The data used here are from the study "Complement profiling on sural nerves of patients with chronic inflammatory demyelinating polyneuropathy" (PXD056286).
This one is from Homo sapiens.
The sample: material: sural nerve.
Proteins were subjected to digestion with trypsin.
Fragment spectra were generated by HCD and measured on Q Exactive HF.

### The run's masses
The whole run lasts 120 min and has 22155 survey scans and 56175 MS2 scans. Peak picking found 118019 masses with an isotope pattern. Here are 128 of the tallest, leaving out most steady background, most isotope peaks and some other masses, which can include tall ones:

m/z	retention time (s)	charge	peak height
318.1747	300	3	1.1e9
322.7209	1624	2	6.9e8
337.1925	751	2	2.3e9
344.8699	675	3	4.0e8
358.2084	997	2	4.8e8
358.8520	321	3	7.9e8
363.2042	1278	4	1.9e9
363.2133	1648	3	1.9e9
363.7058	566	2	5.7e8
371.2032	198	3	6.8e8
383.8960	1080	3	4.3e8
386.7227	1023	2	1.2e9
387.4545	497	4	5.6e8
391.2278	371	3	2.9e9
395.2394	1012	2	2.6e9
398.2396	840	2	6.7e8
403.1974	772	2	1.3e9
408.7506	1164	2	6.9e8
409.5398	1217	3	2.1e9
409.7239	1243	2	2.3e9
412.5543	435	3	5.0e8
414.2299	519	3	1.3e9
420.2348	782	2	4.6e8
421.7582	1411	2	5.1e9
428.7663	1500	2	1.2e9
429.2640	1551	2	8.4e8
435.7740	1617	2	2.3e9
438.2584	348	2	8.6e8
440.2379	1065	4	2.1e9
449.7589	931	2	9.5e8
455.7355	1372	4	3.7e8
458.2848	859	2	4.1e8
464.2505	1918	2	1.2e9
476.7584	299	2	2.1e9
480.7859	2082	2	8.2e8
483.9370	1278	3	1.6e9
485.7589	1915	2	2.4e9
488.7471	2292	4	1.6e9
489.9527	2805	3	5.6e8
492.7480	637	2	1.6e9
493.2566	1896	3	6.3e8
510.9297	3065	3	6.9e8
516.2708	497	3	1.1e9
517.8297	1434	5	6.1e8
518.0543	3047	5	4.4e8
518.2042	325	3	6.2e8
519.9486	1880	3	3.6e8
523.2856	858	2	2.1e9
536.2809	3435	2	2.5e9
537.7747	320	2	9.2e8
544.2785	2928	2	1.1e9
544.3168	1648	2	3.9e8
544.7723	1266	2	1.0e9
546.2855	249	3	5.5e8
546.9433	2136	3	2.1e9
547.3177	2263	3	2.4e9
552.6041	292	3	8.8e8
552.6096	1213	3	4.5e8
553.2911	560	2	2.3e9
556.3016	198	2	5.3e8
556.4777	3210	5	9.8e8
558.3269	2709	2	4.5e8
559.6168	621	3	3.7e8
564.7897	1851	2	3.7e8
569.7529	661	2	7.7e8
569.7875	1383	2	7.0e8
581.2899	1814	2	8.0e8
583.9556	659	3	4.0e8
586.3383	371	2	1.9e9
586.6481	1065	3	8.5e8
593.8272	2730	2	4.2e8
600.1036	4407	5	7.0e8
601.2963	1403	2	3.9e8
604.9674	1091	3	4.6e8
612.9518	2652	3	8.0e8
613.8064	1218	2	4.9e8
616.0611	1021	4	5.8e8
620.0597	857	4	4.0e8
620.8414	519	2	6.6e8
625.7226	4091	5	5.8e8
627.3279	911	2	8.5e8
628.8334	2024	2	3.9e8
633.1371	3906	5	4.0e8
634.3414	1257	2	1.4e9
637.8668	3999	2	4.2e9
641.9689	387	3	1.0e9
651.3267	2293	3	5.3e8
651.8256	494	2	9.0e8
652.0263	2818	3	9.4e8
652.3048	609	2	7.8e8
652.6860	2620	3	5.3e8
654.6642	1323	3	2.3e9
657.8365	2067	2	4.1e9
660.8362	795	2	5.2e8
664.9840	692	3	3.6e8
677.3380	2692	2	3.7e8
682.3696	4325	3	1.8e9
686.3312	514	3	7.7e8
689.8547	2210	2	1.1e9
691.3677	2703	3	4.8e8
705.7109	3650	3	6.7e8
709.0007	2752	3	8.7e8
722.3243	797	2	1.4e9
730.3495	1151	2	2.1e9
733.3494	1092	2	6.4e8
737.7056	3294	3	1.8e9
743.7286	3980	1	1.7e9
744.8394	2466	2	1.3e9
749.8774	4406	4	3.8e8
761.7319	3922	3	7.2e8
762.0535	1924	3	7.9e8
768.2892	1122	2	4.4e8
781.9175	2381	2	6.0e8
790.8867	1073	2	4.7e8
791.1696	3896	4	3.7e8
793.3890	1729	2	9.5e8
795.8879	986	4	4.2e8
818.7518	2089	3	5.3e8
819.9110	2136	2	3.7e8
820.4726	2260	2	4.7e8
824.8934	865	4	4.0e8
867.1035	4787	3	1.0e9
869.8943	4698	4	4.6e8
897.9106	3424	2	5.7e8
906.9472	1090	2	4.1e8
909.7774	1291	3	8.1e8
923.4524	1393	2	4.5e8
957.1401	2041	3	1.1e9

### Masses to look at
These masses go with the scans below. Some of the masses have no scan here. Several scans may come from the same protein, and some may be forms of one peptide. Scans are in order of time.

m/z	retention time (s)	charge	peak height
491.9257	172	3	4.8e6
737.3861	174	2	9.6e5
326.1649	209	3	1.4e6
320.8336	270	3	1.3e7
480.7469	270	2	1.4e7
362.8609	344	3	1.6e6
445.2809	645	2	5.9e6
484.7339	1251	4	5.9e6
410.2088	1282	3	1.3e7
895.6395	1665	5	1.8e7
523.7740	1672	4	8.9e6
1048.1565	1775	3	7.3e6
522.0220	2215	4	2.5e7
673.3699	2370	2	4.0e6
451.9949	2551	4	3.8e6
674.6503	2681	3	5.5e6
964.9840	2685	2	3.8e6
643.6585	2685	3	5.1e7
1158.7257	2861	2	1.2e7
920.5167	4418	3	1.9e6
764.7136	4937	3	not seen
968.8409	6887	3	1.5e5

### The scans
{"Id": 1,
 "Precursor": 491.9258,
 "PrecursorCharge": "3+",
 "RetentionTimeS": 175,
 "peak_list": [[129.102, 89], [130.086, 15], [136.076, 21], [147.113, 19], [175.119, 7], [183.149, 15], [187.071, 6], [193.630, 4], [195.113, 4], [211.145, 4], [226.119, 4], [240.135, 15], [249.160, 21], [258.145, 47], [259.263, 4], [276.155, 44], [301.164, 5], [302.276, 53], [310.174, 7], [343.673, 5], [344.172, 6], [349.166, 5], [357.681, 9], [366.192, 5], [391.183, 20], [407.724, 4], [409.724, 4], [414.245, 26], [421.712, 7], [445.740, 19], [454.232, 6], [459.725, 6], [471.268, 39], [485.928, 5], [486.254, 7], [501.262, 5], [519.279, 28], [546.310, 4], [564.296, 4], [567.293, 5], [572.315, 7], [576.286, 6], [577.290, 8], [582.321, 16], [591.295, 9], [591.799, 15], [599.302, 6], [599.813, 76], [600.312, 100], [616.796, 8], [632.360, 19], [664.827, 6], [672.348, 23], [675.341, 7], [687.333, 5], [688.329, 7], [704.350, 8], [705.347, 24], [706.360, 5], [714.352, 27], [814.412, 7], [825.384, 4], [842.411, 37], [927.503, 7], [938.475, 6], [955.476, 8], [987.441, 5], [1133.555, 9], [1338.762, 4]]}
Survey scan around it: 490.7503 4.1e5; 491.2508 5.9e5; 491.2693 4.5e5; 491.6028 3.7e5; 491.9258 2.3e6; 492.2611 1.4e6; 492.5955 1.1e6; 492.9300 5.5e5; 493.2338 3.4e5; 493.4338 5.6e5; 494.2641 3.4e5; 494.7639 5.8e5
First choice: RGSIGENQIKDEK - 99%
Protein: a variant or close relative of Caldesmon (CALD1, Q05682)
Fragment ions:
ion	m/z
y1-H2O	129.102
y1-NH3	130.086
y1	147.113
int(GE)	187.071
y2-H2O	258.145
y2	276.155
b3	301.164
b7-NH3^2+	349.166
b7^2+	357.681
y3	391.183
b4	414.245
b8^2+	421.712
b5	471.268
precursor-H2O^3+	485.928
precursor-NH3^3+	486.254
y4-H2O	501.262
y4	519.279
a6	572.315
b11-NH3^2+	591.295
b11^2+	599.813
b6	600.312
y5	632.360
b7	714.352
b8-NH3	825.384
b8	842.411
b9-NH3	938.475

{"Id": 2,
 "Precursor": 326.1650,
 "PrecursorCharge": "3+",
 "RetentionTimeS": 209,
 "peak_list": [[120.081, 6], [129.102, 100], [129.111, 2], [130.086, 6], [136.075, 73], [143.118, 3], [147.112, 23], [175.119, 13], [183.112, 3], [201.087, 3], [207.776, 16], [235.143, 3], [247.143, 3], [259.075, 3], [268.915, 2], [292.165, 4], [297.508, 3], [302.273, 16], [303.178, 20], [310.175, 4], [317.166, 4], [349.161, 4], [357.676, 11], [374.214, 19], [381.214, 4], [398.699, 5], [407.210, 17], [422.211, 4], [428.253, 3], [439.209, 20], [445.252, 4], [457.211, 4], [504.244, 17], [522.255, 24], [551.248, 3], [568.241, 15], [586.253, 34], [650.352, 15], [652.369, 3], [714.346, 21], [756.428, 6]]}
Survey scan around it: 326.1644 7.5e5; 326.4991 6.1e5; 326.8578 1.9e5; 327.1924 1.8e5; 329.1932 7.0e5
First choice: VYKEM[Oxidation]YK - 99%
Protein: Annexin A2 (ANXA2, P07355) (or a close relative)
Fragment ions:
ion	m/z
y1-H2O	129.102
y1-NH3	130.086
imm Y	136.075
y1	147.112
a2	235.143
y2-H2O	292.165
y2	310.175
y5-NH3^2+	349.161
y5^2+	357.676
y6-CH4SO^2+	407.210
y6^2+	439.209
y3	457.211
y4-CH4SO	522.255
y4-H2O	568.241
y4	586.253
y5-CH4SO	650.352
y5	714.346

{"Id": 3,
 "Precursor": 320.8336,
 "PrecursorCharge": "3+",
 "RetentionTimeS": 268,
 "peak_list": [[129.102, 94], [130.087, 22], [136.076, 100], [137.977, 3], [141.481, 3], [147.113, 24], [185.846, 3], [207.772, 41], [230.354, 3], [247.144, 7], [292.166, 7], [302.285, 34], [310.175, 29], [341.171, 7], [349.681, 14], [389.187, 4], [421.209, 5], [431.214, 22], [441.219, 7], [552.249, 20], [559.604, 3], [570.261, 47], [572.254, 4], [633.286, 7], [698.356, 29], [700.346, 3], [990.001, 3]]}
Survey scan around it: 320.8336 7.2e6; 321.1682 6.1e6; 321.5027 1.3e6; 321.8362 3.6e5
Against scan 2, the neutral mass is about 15.99 Da lighter. The peaks in common include scan 2's y1 and y2. Moved by the same mass, divided by the ion's charge: that scan's y3 to 441.219, y4 to 570.261, y5 to 698.356, y5^2+ to 349.681, y6^2+ to 431.214.
First choice: VYKEMYK - 99%
Protein: Annexin A2 (ANXA2, P07355) (or a close relative)
Fragment ions:
ion	m/z
y1-H2O	129.102
y1-NH3	130.087
imm Y	136.076
y1	147.113
y2-H2O	292.166
y2	310.175
y5-NH3^2+	341.171
y5^2+	349.681
int(KEM)	389.187
int(YKE)	421.209
y6^2+	431.214
y3	441.219
y4-H2O	552.249
y4	570.261
y5	698.356

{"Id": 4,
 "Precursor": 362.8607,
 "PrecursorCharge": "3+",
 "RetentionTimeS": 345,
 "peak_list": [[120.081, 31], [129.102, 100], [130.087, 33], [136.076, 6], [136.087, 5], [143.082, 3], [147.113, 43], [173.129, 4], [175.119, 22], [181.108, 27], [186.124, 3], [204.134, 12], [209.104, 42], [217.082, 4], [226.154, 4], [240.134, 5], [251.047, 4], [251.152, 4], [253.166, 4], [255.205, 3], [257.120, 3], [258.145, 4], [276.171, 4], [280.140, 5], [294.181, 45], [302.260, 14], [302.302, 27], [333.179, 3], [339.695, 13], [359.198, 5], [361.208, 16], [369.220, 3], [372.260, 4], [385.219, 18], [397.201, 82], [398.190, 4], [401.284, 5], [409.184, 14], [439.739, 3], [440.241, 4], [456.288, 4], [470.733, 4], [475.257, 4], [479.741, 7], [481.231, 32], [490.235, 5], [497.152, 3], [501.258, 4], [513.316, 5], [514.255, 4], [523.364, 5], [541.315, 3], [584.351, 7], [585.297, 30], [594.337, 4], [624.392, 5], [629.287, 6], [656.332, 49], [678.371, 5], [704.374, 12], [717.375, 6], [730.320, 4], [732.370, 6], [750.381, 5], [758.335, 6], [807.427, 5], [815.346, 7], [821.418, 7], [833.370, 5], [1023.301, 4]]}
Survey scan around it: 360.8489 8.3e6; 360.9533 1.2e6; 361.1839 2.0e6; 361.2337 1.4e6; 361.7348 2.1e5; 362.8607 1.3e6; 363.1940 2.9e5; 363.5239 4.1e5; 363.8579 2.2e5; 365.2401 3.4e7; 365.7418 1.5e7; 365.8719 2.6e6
First choice: HAAELRDFK - 99%
Protein: Olfactomedin-like protein 3 (OLFML3, Q9NRN5)
Fragment ions:
ion	m/z
imm F	120.081
y1-H2O	129.102
y1-NH3	130.087
int(AA)	143.082
y1	147.113
a2	181.108
b2	209.104
y2-H2O	276.171
b3	280.140
y2	294.181
y5^2+	339.695
int(LRD)	385.219
b7^2+	397.201
b4	409.184
y7^2+	439.739
b8^2+	470.733
y8^2+	475.257
b6	678.371
y6	807.427

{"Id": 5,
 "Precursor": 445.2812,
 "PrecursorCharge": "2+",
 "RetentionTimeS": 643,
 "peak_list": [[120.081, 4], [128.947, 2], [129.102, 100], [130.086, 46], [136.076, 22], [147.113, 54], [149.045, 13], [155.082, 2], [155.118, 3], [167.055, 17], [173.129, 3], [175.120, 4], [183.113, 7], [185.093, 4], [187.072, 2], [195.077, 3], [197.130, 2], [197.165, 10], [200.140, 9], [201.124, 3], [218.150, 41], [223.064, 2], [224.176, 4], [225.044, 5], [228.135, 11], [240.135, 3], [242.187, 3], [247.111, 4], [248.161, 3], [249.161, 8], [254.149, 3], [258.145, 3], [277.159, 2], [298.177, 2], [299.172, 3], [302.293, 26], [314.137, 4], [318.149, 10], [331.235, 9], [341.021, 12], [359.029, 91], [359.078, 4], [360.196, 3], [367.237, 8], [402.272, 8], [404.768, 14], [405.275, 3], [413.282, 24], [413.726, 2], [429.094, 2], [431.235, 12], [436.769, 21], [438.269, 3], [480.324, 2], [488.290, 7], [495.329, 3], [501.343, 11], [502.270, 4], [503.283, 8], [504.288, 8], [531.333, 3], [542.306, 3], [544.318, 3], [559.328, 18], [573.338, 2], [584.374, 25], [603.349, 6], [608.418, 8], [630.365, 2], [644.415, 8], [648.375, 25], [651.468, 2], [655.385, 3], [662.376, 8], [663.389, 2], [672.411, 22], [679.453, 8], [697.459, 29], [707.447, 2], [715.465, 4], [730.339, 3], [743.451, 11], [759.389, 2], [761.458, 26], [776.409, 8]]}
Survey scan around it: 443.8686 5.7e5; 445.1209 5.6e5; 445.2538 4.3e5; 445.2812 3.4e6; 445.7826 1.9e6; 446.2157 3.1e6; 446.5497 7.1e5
First choice: KLM[Oxidation]VALAK - 99%
Protein: Annexin A2 (ANXA2, P07355) (or a close relative)
Fragment ions:
ion	m/z
y1-H2O	129.102
y1-NH3	130.086
y1	147.113
y2-H2O	200.140
y2-NH3	201.124
y2	218.150
b2-H2O	224.176
b2	242.187
int(M[Oxidation]VA)	318.149
y3	331.235
int(LM[Oxidation]V)	360.196
y4	402.272
precursor-CH4SO^2+	413.282
int(LM[Oxidation]VA)	431.235
precursor-NH3^2+	436.769
b4	488.290
b5-CH4SO	495.329
y5	501.343
a5	531.333
b5-NH3	542.306
b5	559.328
y6-CH4SO	584.374
b6-CH4SO	608.418
a6	644.415
y6	648.375
b6-NH3	655.385
b6	672.411
b7-CH4SO	679.453
y7-CH4SO	697.459
b7	743.451
y7	761.458

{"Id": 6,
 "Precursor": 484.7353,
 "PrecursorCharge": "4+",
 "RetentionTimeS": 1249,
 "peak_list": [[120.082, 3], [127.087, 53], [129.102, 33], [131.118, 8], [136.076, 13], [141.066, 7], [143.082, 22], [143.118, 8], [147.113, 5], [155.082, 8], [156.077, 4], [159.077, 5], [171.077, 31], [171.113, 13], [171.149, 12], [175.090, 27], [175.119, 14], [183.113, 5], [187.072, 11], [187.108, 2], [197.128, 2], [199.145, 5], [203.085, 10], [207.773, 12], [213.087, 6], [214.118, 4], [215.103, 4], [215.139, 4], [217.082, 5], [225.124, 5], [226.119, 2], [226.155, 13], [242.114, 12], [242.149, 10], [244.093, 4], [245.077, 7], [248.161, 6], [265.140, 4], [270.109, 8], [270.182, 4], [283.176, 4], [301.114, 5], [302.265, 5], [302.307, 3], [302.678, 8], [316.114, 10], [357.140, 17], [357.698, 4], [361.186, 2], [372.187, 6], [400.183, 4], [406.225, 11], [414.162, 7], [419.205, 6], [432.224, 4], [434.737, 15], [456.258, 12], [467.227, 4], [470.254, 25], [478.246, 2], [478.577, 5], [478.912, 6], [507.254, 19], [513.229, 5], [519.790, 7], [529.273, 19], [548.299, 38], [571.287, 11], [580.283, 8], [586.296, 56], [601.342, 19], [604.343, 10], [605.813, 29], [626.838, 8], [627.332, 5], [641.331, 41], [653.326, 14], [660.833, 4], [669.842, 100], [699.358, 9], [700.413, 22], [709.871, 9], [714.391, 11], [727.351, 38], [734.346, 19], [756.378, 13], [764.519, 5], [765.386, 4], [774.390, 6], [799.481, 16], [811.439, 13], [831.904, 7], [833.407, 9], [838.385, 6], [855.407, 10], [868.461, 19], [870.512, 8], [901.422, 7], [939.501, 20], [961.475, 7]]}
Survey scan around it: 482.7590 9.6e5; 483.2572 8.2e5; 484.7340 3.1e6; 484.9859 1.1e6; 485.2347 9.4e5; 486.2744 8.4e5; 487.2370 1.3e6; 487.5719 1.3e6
First choice: AMADELSEKQVYDAHTK - 90%
Protein: Caveolin-1 (CAV1, Q03135)
Fragment ions:
ion	m/z
y1-H2O	129.102
imm Y	136.076
y1	147.113
a2	175.090
b2	203.085
y2	248.161
y4	456.258
y5	571.287
y11^2+	653.326
y12^2+	709.871
y6	734.346
y13-H2O^2+	765.386
y13^2+	774.390
y14^2+	831.904
y7	833.407
y8	961.475
Another precursor seems to contribute: VAVVNQIAR/2 at m/z 485.30, with b2 171.113, y1 175.119, b3 270.182, y5 601.342, y6 700.413, y7 799.481, y8 870.512

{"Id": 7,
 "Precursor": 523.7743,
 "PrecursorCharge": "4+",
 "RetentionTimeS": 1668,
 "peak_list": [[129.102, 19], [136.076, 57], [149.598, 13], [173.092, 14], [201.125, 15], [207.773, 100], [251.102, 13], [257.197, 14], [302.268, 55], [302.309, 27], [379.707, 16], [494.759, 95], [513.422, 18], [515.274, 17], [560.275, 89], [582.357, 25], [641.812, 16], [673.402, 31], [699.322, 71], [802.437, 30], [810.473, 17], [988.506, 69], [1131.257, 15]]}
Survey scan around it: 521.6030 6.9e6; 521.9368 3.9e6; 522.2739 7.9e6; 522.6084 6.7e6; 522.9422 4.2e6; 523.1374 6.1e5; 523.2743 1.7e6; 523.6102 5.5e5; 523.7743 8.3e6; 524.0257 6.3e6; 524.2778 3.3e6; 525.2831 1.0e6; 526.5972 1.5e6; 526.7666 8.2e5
First choice: KKPLDIDYMGEEQLREK - 99%
Protein: Isoform 2 of Troponin T, slow skeletal muscle (TNNT1, P13805-2)
Fragment ions:
ion	m/z
b2^2+	129.102
imm Y	136.076
b2	257.197
y8^2+	494.759
y9^2+	560.275
b5	582.357
y10^2+	641.812
y5	673.402
y11^2+	699.322
y6	802.437
b7	810.473
y8	988.506

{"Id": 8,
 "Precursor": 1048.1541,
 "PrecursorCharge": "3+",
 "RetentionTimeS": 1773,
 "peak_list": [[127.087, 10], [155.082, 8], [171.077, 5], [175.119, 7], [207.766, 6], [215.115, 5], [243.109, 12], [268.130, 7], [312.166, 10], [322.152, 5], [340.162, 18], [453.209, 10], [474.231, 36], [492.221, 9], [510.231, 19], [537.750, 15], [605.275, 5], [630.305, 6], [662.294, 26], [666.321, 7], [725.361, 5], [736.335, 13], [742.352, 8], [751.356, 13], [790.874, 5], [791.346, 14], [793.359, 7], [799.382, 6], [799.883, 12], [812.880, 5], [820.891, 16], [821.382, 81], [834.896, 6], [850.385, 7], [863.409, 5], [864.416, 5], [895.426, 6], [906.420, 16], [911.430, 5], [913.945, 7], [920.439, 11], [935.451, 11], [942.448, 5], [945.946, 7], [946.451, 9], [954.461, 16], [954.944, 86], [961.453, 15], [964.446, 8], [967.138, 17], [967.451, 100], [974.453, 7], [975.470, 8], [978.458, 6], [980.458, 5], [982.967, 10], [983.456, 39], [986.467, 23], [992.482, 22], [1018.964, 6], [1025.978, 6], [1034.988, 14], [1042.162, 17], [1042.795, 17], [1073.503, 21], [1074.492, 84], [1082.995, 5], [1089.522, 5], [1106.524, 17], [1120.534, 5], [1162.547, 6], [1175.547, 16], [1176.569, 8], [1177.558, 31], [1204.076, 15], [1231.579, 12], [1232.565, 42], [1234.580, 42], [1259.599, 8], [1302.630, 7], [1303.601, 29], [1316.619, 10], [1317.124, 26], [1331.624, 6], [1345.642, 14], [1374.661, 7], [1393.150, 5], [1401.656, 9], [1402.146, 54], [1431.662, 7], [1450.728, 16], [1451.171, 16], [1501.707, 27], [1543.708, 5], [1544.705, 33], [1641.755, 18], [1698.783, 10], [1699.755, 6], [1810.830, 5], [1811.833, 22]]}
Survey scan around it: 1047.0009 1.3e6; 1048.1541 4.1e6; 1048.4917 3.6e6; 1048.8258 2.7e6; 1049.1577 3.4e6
First choice: none found

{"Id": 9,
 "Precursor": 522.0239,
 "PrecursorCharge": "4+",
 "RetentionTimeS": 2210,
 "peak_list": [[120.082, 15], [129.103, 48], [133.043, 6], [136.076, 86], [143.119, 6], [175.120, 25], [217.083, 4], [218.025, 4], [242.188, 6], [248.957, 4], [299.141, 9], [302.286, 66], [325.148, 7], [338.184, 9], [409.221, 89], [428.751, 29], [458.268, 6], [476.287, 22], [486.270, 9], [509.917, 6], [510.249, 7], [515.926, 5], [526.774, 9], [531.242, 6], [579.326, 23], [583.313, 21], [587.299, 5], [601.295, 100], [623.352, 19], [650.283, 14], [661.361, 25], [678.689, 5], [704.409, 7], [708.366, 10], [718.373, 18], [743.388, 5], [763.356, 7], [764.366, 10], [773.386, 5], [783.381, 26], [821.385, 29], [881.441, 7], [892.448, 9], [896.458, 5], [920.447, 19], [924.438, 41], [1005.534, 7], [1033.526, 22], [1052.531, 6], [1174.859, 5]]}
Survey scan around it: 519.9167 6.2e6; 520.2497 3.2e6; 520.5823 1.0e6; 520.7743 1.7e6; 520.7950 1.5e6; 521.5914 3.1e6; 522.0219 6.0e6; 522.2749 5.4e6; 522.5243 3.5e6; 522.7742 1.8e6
First choice: RLSEDYGVLKTDEGIAYR - 90%
Protein: Peroxiredoxin-2 (PRDX2, P32119)
Fragment ions:
ion	m/z
imm Y	136.076
y1	175.120
int(SE)	217.083
int(LK)	242.188
y2	338.184
y3	409.221
b4	486.270
y9^2+	526.774
y5	579.326
y10^2+	583.313
b5	601.295
y12^2+	661.361
y6	708.366
b6	764.366
b14-H2O^2+	773.386
b7	821.385
b8	920.447
y8	924.438
a9	1005.534
b9	1033.526
y9	1052.531

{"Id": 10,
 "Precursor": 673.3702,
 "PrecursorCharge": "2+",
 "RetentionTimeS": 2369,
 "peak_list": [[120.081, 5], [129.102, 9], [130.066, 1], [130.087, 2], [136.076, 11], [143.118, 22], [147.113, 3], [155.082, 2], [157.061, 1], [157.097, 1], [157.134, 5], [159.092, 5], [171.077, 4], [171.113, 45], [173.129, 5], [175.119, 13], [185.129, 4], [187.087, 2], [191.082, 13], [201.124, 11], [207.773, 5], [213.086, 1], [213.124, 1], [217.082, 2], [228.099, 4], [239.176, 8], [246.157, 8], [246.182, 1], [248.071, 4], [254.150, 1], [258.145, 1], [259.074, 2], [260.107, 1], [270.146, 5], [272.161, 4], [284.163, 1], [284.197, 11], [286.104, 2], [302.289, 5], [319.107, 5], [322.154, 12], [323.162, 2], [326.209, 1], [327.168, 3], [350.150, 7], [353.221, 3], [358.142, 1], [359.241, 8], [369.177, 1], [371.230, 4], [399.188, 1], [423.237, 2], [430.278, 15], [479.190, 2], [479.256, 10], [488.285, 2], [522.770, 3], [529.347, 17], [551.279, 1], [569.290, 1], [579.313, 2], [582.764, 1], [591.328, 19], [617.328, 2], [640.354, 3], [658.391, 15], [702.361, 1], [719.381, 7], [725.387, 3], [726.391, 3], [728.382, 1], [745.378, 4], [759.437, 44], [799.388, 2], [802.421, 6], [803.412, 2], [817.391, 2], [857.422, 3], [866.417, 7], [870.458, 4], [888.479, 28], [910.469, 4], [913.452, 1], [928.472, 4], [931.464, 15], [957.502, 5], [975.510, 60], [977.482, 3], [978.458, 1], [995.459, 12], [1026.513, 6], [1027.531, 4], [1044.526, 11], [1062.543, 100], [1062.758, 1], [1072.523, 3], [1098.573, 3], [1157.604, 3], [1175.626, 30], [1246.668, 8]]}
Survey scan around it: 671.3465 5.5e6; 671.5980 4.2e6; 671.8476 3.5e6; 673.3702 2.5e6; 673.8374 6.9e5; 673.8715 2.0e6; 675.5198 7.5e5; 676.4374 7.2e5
First choice: VALSSETEVALAR - 99%
Protein: Microtubule-associated protein 4 (MAP4, P27816)
Fragment ions:
ion	m/z
a2	143.118
int(AL-CO)	157.134
b2	171.113
int(LS-CO)	173.129
y1	175.119
int(AL)	185.129
int(LS)	201.124
int(SE)	217.082
y2	246.157
int(ALS-H2O)	254.150
int(ALS)	272.161
b3	284.197
b4-H2O	353.221
y3	359.241
b4	371.230
y4	430.278
y9-H2O^2+	479.256
y10-H2O^2+	522.770
y5	529.347
b6-H2O	569.290
y11-H2O^2+	579.313
y6	658.391
y7	759.437
b8-H2O	799.388
b8	817.391
y8	888.479
y9-H2O	957.502
y9	975.510
y10-H2O	1044.526
y10	1062.543
y11	1175.626
y12	1246.668

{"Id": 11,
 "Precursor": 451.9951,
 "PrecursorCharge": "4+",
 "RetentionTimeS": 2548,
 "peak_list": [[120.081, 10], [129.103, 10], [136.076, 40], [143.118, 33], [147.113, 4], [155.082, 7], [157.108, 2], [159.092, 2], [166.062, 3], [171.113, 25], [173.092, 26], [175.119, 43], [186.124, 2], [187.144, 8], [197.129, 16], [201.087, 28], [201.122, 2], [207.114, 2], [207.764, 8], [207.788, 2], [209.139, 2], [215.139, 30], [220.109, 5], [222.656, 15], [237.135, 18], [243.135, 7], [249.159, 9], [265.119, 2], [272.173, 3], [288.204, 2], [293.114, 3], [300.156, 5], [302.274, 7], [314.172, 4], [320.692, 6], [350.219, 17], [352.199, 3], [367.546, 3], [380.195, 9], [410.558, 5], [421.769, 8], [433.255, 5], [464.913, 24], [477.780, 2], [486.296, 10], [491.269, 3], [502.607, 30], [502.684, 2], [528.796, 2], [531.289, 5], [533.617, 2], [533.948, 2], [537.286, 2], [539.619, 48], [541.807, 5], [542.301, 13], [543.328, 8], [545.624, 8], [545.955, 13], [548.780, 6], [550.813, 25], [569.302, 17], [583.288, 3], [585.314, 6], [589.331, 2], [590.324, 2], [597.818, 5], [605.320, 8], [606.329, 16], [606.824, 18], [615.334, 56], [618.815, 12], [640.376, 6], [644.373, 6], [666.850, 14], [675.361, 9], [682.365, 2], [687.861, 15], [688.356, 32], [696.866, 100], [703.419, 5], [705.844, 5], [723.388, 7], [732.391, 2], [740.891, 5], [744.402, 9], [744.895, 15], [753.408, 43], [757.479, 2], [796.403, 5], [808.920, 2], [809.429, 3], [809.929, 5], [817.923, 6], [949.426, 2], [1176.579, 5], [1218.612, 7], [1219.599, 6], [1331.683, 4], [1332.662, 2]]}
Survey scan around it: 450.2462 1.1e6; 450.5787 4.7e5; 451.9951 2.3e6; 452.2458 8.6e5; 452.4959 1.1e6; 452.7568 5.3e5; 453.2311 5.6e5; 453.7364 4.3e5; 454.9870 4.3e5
First choice: VAELYEEELRELRR - 99%
Protein: Desmin (DES, P17661)
Fragment ions:
ion	m/z
imm Y	136.076
a2	143.118
y1-H2O	157.108
b2	171.113
int(AE-CO)	173.092
y1	175.119
int(AE)	201.087
int(EL-CO)	215.139
y3^2+	222.656
int(EL)	243.135
int(YE-CO)	265.119
int(YE)	293.114
b3	300.156
int(AEL)	314.172
y8^3+	367.546
y9^3+	410.558
y6^2+	421.769
y10^3+	464.913
y7-NH3^2+	477.780
y7^2+	486.296
y11^3+	502.607
y8-H2O^2+	541.807
y8-NH3^2+	542.301
y12^3+	545.624
y12^3+ 13C	545.955
y8^2+	550.813
y13^3+	569.302
y9-H2O^2+	606.329
y9-NH3^2+	606.824
y9^2+	615.334
y10-H2O^2+	687.861
y10-NH3^2+	688.356
y10^2+	696.866
y11-H2O^2+	744.402
y11-NH3^2+	744.895
y11^2+	753.408
y12-H2O^2+	808.920
y12-H2O^2+ 13C	809.429
y12-H2O^2+ 13C2	809.929
y12^2+	817.923

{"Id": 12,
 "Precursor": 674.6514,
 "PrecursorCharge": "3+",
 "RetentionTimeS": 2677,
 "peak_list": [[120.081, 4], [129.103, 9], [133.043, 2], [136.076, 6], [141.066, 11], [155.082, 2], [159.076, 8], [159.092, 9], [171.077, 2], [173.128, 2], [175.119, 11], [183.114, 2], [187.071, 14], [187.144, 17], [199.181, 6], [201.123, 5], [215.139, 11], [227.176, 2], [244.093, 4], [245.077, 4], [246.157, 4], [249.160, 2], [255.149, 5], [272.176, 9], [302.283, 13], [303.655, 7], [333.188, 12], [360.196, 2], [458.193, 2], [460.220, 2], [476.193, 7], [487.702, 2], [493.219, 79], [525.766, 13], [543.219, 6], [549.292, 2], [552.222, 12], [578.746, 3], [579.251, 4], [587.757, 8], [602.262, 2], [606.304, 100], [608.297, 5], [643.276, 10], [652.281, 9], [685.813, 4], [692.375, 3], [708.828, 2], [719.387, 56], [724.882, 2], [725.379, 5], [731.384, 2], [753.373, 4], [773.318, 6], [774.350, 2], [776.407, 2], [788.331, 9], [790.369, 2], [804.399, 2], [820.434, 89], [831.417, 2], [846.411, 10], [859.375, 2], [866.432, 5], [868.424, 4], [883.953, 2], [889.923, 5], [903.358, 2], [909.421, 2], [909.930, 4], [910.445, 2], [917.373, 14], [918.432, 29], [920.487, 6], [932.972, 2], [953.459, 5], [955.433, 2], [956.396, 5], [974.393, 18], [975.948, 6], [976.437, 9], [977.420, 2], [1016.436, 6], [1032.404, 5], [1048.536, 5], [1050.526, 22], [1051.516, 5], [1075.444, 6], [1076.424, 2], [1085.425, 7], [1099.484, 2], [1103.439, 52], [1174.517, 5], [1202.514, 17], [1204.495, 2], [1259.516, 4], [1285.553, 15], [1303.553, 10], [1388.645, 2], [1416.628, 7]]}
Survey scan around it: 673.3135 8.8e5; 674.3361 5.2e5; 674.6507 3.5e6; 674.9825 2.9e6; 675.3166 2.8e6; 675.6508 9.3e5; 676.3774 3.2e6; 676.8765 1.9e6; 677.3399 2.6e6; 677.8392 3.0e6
First choice: ADGSWREGDEVTLIC[Carbamidomethyl]SAR - 99%
Protein: Basal cell adhesion molecule (BCAM, P50895)
Fragment ions:
ion	m/z
imm C(cam)	133.043
a2	159.076
imm W	159.092
int(VT-CO)	173.128
y1	175.119
int(VT-H2O)	183.114
b2	187.071
int(TL-CO)	187.144
int(LI-CO)	199.181
int(VT)	201.123
int(TL)	215.139
int(LI)	227.176
b3	244.093
int(DE)	245.077
y2	246.157
y5^2+	303.655
y3	333.188
y6^2+	360.196
y4-NH3	476.193
b9^2+	487.702
y4	493.219
b10-H2O^2+	543.219
b10^2+	552.222
y5	606.304
b12-H2O^2+	643.276
b12^2+	652.281
b13^2+	708.828
y6	719.387
y13^2+	753.373
y7	820.434
y14^2+	846.411
b8	859.375
y15^2+	889.923
y16-NH3^2+	909.930
y16^2+	918.432
b9	974.393
y17^2+	975.948
a10	1075.444
b10-H2O	1085.425
b10	1103.439
a11	1174.517
b11	1202.514
b12-H2O	1285.553
b12	1303.553
a13	1388.645
b13	1416.628

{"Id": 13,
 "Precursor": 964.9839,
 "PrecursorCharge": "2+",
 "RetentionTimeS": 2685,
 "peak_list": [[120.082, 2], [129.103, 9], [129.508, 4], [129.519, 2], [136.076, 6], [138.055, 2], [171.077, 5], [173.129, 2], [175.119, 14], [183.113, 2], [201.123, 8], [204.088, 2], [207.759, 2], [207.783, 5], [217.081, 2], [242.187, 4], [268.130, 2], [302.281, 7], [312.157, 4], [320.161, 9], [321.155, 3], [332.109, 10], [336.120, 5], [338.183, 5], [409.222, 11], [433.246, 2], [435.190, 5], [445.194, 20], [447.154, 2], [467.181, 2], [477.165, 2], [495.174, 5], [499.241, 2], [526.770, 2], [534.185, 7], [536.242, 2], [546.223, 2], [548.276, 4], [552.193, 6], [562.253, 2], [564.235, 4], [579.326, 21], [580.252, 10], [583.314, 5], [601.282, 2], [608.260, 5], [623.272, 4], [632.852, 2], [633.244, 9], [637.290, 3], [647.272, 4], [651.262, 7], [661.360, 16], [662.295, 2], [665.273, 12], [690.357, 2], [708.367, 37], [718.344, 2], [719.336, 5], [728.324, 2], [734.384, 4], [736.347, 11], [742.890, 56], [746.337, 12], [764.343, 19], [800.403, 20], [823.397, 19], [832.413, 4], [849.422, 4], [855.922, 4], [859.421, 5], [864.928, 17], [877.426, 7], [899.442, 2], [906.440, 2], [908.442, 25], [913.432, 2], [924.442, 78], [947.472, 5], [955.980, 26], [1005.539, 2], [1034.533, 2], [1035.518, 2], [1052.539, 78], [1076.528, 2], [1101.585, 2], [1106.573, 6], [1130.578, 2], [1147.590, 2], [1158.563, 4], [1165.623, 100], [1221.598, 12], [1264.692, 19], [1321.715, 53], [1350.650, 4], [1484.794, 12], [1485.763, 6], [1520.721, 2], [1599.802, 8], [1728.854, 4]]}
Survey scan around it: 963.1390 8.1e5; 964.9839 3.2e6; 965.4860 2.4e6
Against scan 9, the neutral mass is about 156.11 Da lighter. Recurring here: scan 9's y3, y5, y6, y8, y9, y9^2+, y10^2+ and y12^2+. Shifted by that mass: scan 9's b6 to 608.260 (b5 here), b7 to 665.273 (b6 here), b8 to 764.343 (b7 here), b9 to 877.426 (b8 here).
First choice: LSEDYGVLKTDEGIAYR - 99%
Protein: Peroxiredoxin-2 (PRDX2, P32119)
Fragment ions:
ion	m/z
imm Y	136.076
a2	173.129
y1	175.119
b2-H2O	183.113
b2	201.123
int(SE)	217.081
int(LK)	242.187
b3-H2O	312.157
int(YGV)	320.161
y2-NH3	321.155
int(SED)	332.109
int(DYG)	336.120
y2	338.183
y3	409.222
int(YGVL)	433.246
int(DYGV)	435.190
b4	445.194
int(SEDY)	495.174
y9^2+	526.770
y5	579.326
y10^2+	583.314
b5	608.260
y11^2+	632.852
b6-H2O	647.272
y12^2+	661.360
b6	665.273
y6-H2O	690.357
y6	708.367
y13-NH3^2+	734.384
a7	736.347
y13^2+	742.890
b7-H2O	746.337
b7	764.343
y14^2+	800.403
y7	823.397
y15-H2O^2+	855.922
b8-H2O	859.421
y15^2+	864.928
b8	877.426
y16-H2O^2+	899.442
y8-H2O	906.440
y16^2+	908.442
y8	924.442
precursor-H2O^2+	955.980
b9	1005.539
y9-H2O	1034.533
y9-NH3	1035.518
y9	1052.539
b10	1106.573
y10	1165.623
b11	1221.598
y11	1264.692
y12	1321.715
b12	1350.650
y13	1484.794
y14	1599.802
y15	1728.854

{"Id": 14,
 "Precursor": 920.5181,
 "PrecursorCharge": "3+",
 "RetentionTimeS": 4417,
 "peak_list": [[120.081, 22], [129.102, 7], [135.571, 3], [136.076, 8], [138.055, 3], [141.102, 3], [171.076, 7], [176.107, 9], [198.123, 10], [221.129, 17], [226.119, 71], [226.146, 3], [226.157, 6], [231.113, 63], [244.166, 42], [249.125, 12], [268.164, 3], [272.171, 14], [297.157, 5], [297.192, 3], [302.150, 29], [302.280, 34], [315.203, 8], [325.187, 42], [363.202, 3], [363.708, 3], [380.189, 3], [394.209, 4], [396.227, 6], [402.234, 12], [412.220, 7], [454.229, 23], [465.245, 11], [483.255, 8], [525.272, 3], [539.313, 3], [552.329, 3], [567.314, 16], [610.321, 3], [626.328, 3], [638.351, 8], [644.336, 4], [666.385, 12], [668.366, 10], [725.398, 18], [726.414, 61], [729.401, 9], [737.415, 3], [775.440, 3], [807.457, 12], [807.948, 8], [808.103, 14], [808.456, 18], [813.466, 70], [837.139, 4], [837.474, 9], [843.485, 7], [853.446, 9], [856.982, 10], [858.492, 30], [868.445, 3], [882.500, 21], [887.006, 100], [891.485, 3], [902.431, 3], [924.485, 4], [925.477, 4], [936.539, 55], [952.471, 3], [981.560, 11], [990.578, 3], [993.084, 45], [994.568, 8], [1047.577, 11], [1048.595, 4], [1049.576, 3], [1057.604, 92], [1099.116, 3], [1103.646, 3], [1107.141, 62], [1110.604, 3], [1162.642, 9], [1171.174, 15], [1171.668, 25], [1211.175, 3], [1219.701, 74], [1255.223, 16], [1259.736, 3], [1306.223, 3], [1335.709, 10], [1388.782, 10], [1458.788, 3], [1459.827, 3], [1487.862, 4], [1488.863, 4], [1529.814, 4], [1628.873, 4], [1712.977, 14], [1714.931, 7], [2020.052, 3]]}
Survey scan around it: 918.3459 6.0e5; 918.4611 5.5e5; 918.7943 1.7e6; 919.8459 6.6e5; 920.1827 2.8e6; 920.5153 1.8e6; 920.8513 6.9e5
First choice: QPAPTTIGGLNKKPM[Oxidation]SLASGLVPAAPPK via the M+2 peak - 30% / something unlisted - 70%
Protein: Microtubule-associated protein 4 (MAP4, P27816), if the peptide is right
Fragment ions:
ion	m/z
y1-H2O	129.102
a2	198.123
b2	226.119
y2-H2O	226.157
y2	244.166
b3	297.157
b4	394.209
y12-NH3^2+	552.329
y12-NH3	1103.646
b27^2+	1306.223

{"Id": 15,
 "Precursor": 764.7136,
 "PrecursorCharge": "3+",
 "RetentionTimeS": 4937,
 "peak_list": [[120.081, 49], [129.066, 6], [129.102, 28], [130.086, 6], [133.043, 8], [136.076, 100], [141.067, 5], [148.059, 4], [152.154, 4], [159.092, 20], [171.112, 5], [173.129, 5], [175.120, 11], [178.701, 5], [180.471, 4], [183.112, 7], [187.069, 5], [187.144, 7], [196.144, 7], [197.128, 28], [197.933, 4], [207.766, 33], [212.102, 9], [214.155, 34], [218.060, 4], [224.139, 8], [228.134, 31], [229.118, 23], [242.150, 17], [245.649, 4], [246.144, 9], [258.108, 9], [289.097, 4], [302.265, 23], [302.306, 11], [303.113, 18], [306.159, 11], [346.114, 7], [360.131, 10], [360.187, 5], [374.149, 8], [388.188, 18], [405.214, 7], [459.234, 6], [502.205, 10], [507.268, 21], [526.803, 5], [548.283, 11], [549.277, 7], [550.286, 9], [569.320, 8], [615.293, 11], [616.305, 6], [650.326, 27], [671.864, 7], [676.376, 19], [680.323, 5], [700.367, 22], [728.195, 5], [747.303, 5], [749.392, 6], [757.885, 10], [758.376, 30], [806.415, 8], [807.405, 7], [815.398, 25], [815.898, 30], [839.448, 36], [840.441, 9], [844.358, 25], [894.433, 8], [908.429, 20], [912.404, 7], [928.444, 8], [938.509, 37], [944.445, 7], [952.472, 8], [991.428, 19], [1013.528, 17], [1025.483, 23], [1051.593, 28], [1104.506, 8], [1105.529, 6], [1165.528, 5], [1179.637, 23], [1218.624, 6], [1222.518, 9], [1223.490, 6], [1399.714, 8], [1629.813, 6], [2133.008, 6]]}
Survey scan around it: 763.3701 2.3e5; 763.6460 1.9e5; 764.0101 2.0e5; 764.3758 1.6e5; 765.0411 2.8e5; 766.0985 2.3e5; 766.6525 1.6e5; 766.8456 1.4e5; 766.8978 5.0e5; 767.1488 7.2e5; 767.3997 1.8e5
First choice: QLYAWDDGYQIVYKLEMR via the M+1 peak - 99%
Protein: Olfactomedin-like protein 3 (OLFML3, Q9NRN5)
Fragment ions:
ion	m/z
imm Y	136.076
imm W	159.092
y1	175.120
a2	214.155
b2-H2O	224.139
b2	242.150
y2	306.159
b3-NH3	388.188
b3	405.214
y4	548.283
y10^2+	671.864
y5	676.376
y11^2+	700.367
y12^2+	757.885
precursor-H2O^3+	758.376
y13^2+	815.398
y13^2+ 13C	815.898
y6	839.448
y14^2+	908.429
y7	938.509
y16^2+	1025.483
y8	1051.593
y9	1179.637
b10-H2O	1222.518
b10-NH3	1223.490
y11	1399.714
y13	1629.813

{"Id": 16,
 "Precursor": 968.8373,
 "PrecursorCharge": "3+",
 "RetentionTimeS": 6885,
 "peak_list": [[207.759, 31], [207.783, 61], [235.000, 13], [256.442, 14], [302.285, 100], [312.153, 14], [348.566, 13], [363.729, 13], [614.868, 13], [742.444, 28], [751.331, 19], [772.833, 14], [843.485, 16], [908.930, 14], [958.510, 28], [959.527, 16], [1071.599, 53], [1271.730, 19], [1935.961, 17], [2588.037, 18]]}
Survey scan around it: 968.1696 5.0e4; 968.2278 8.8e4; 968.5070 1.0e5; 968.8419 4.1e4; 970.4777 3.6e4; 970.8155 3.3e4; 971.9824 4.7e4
First choice: no reliable match

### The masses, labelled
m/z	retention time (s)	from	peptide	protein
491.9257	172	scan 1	RGSIGENQIKDEK	a variant or close relative of CALD1
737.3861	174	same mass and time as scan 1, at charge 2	RGSIGENQIKDEK	a variant or close relative of CALD1
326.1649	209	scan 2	VYKEM[Oxidation]YK	ANXA2 (or a close relative)
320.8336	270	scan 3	VYKEMYK	ANXA2 (or a close relative)
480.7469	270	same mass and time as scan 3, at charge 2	VYKEMYK	ANXA2 (or a close relative)
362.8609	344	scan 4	HAAELRDFK	OLFML3
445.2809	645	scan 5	KLM[Oxidation]VALAK	ANXA2 (or a close relative)
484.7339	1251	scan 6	AMADELSEKQVYDAHTK	CAV1
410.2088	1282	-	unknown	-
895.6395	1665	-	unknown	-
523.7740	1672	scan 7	KKPLDIDYMGEEQLREK	TNNT1
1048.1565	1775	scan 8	unknown	-
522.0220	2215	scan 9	RLSEDYGVLKTDEGIAYR	PRDX2
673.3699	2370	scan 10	VALSSETEVALAR	MAP4
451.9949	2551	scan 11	VAELYEEELRELRR	DES
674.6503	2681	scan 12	ADGSWREGDEVTLIC[Carbamidomethyl]SAR	BCAM
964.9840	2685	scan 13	LSEDYGVLKTDEGIAYR	PRDX2
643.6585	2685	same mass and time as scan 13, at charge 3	LSEDYGVLKTDEGIAYR	PRDX2
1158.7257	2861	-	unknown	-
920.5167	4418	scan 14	QPAPTTIGGLNKKPM[Oxidation]SLASGLVPAAPPK via the M+2 peak (only a guess)	MAP4, if the peptide is right
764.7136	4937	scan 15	QLYAWDDGYQIVYKLEMR via the M+1 peak	OLFML3
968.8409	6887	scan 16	unknown	-

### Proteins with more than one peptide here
- Scans 2, 3 and 5: 2 peptides of Annexin A2 (ANXA2, P07355). These scans cover residues 146-152 and 169-176 of its 339 residues. Each could also come from a close relative.
- Scans 4 and 15: 2 peptides of Olfactomedin-like protein 3 (OLFML3, Q9NRN5). These scans cover residues 51-59 and 383-400 of its 406 residues.
- Scans 9 and 13: 2 peptides of Peroxiredoxin-2 (PRDX2, P32119). These scans cover residues 110-127 of its 198 residues.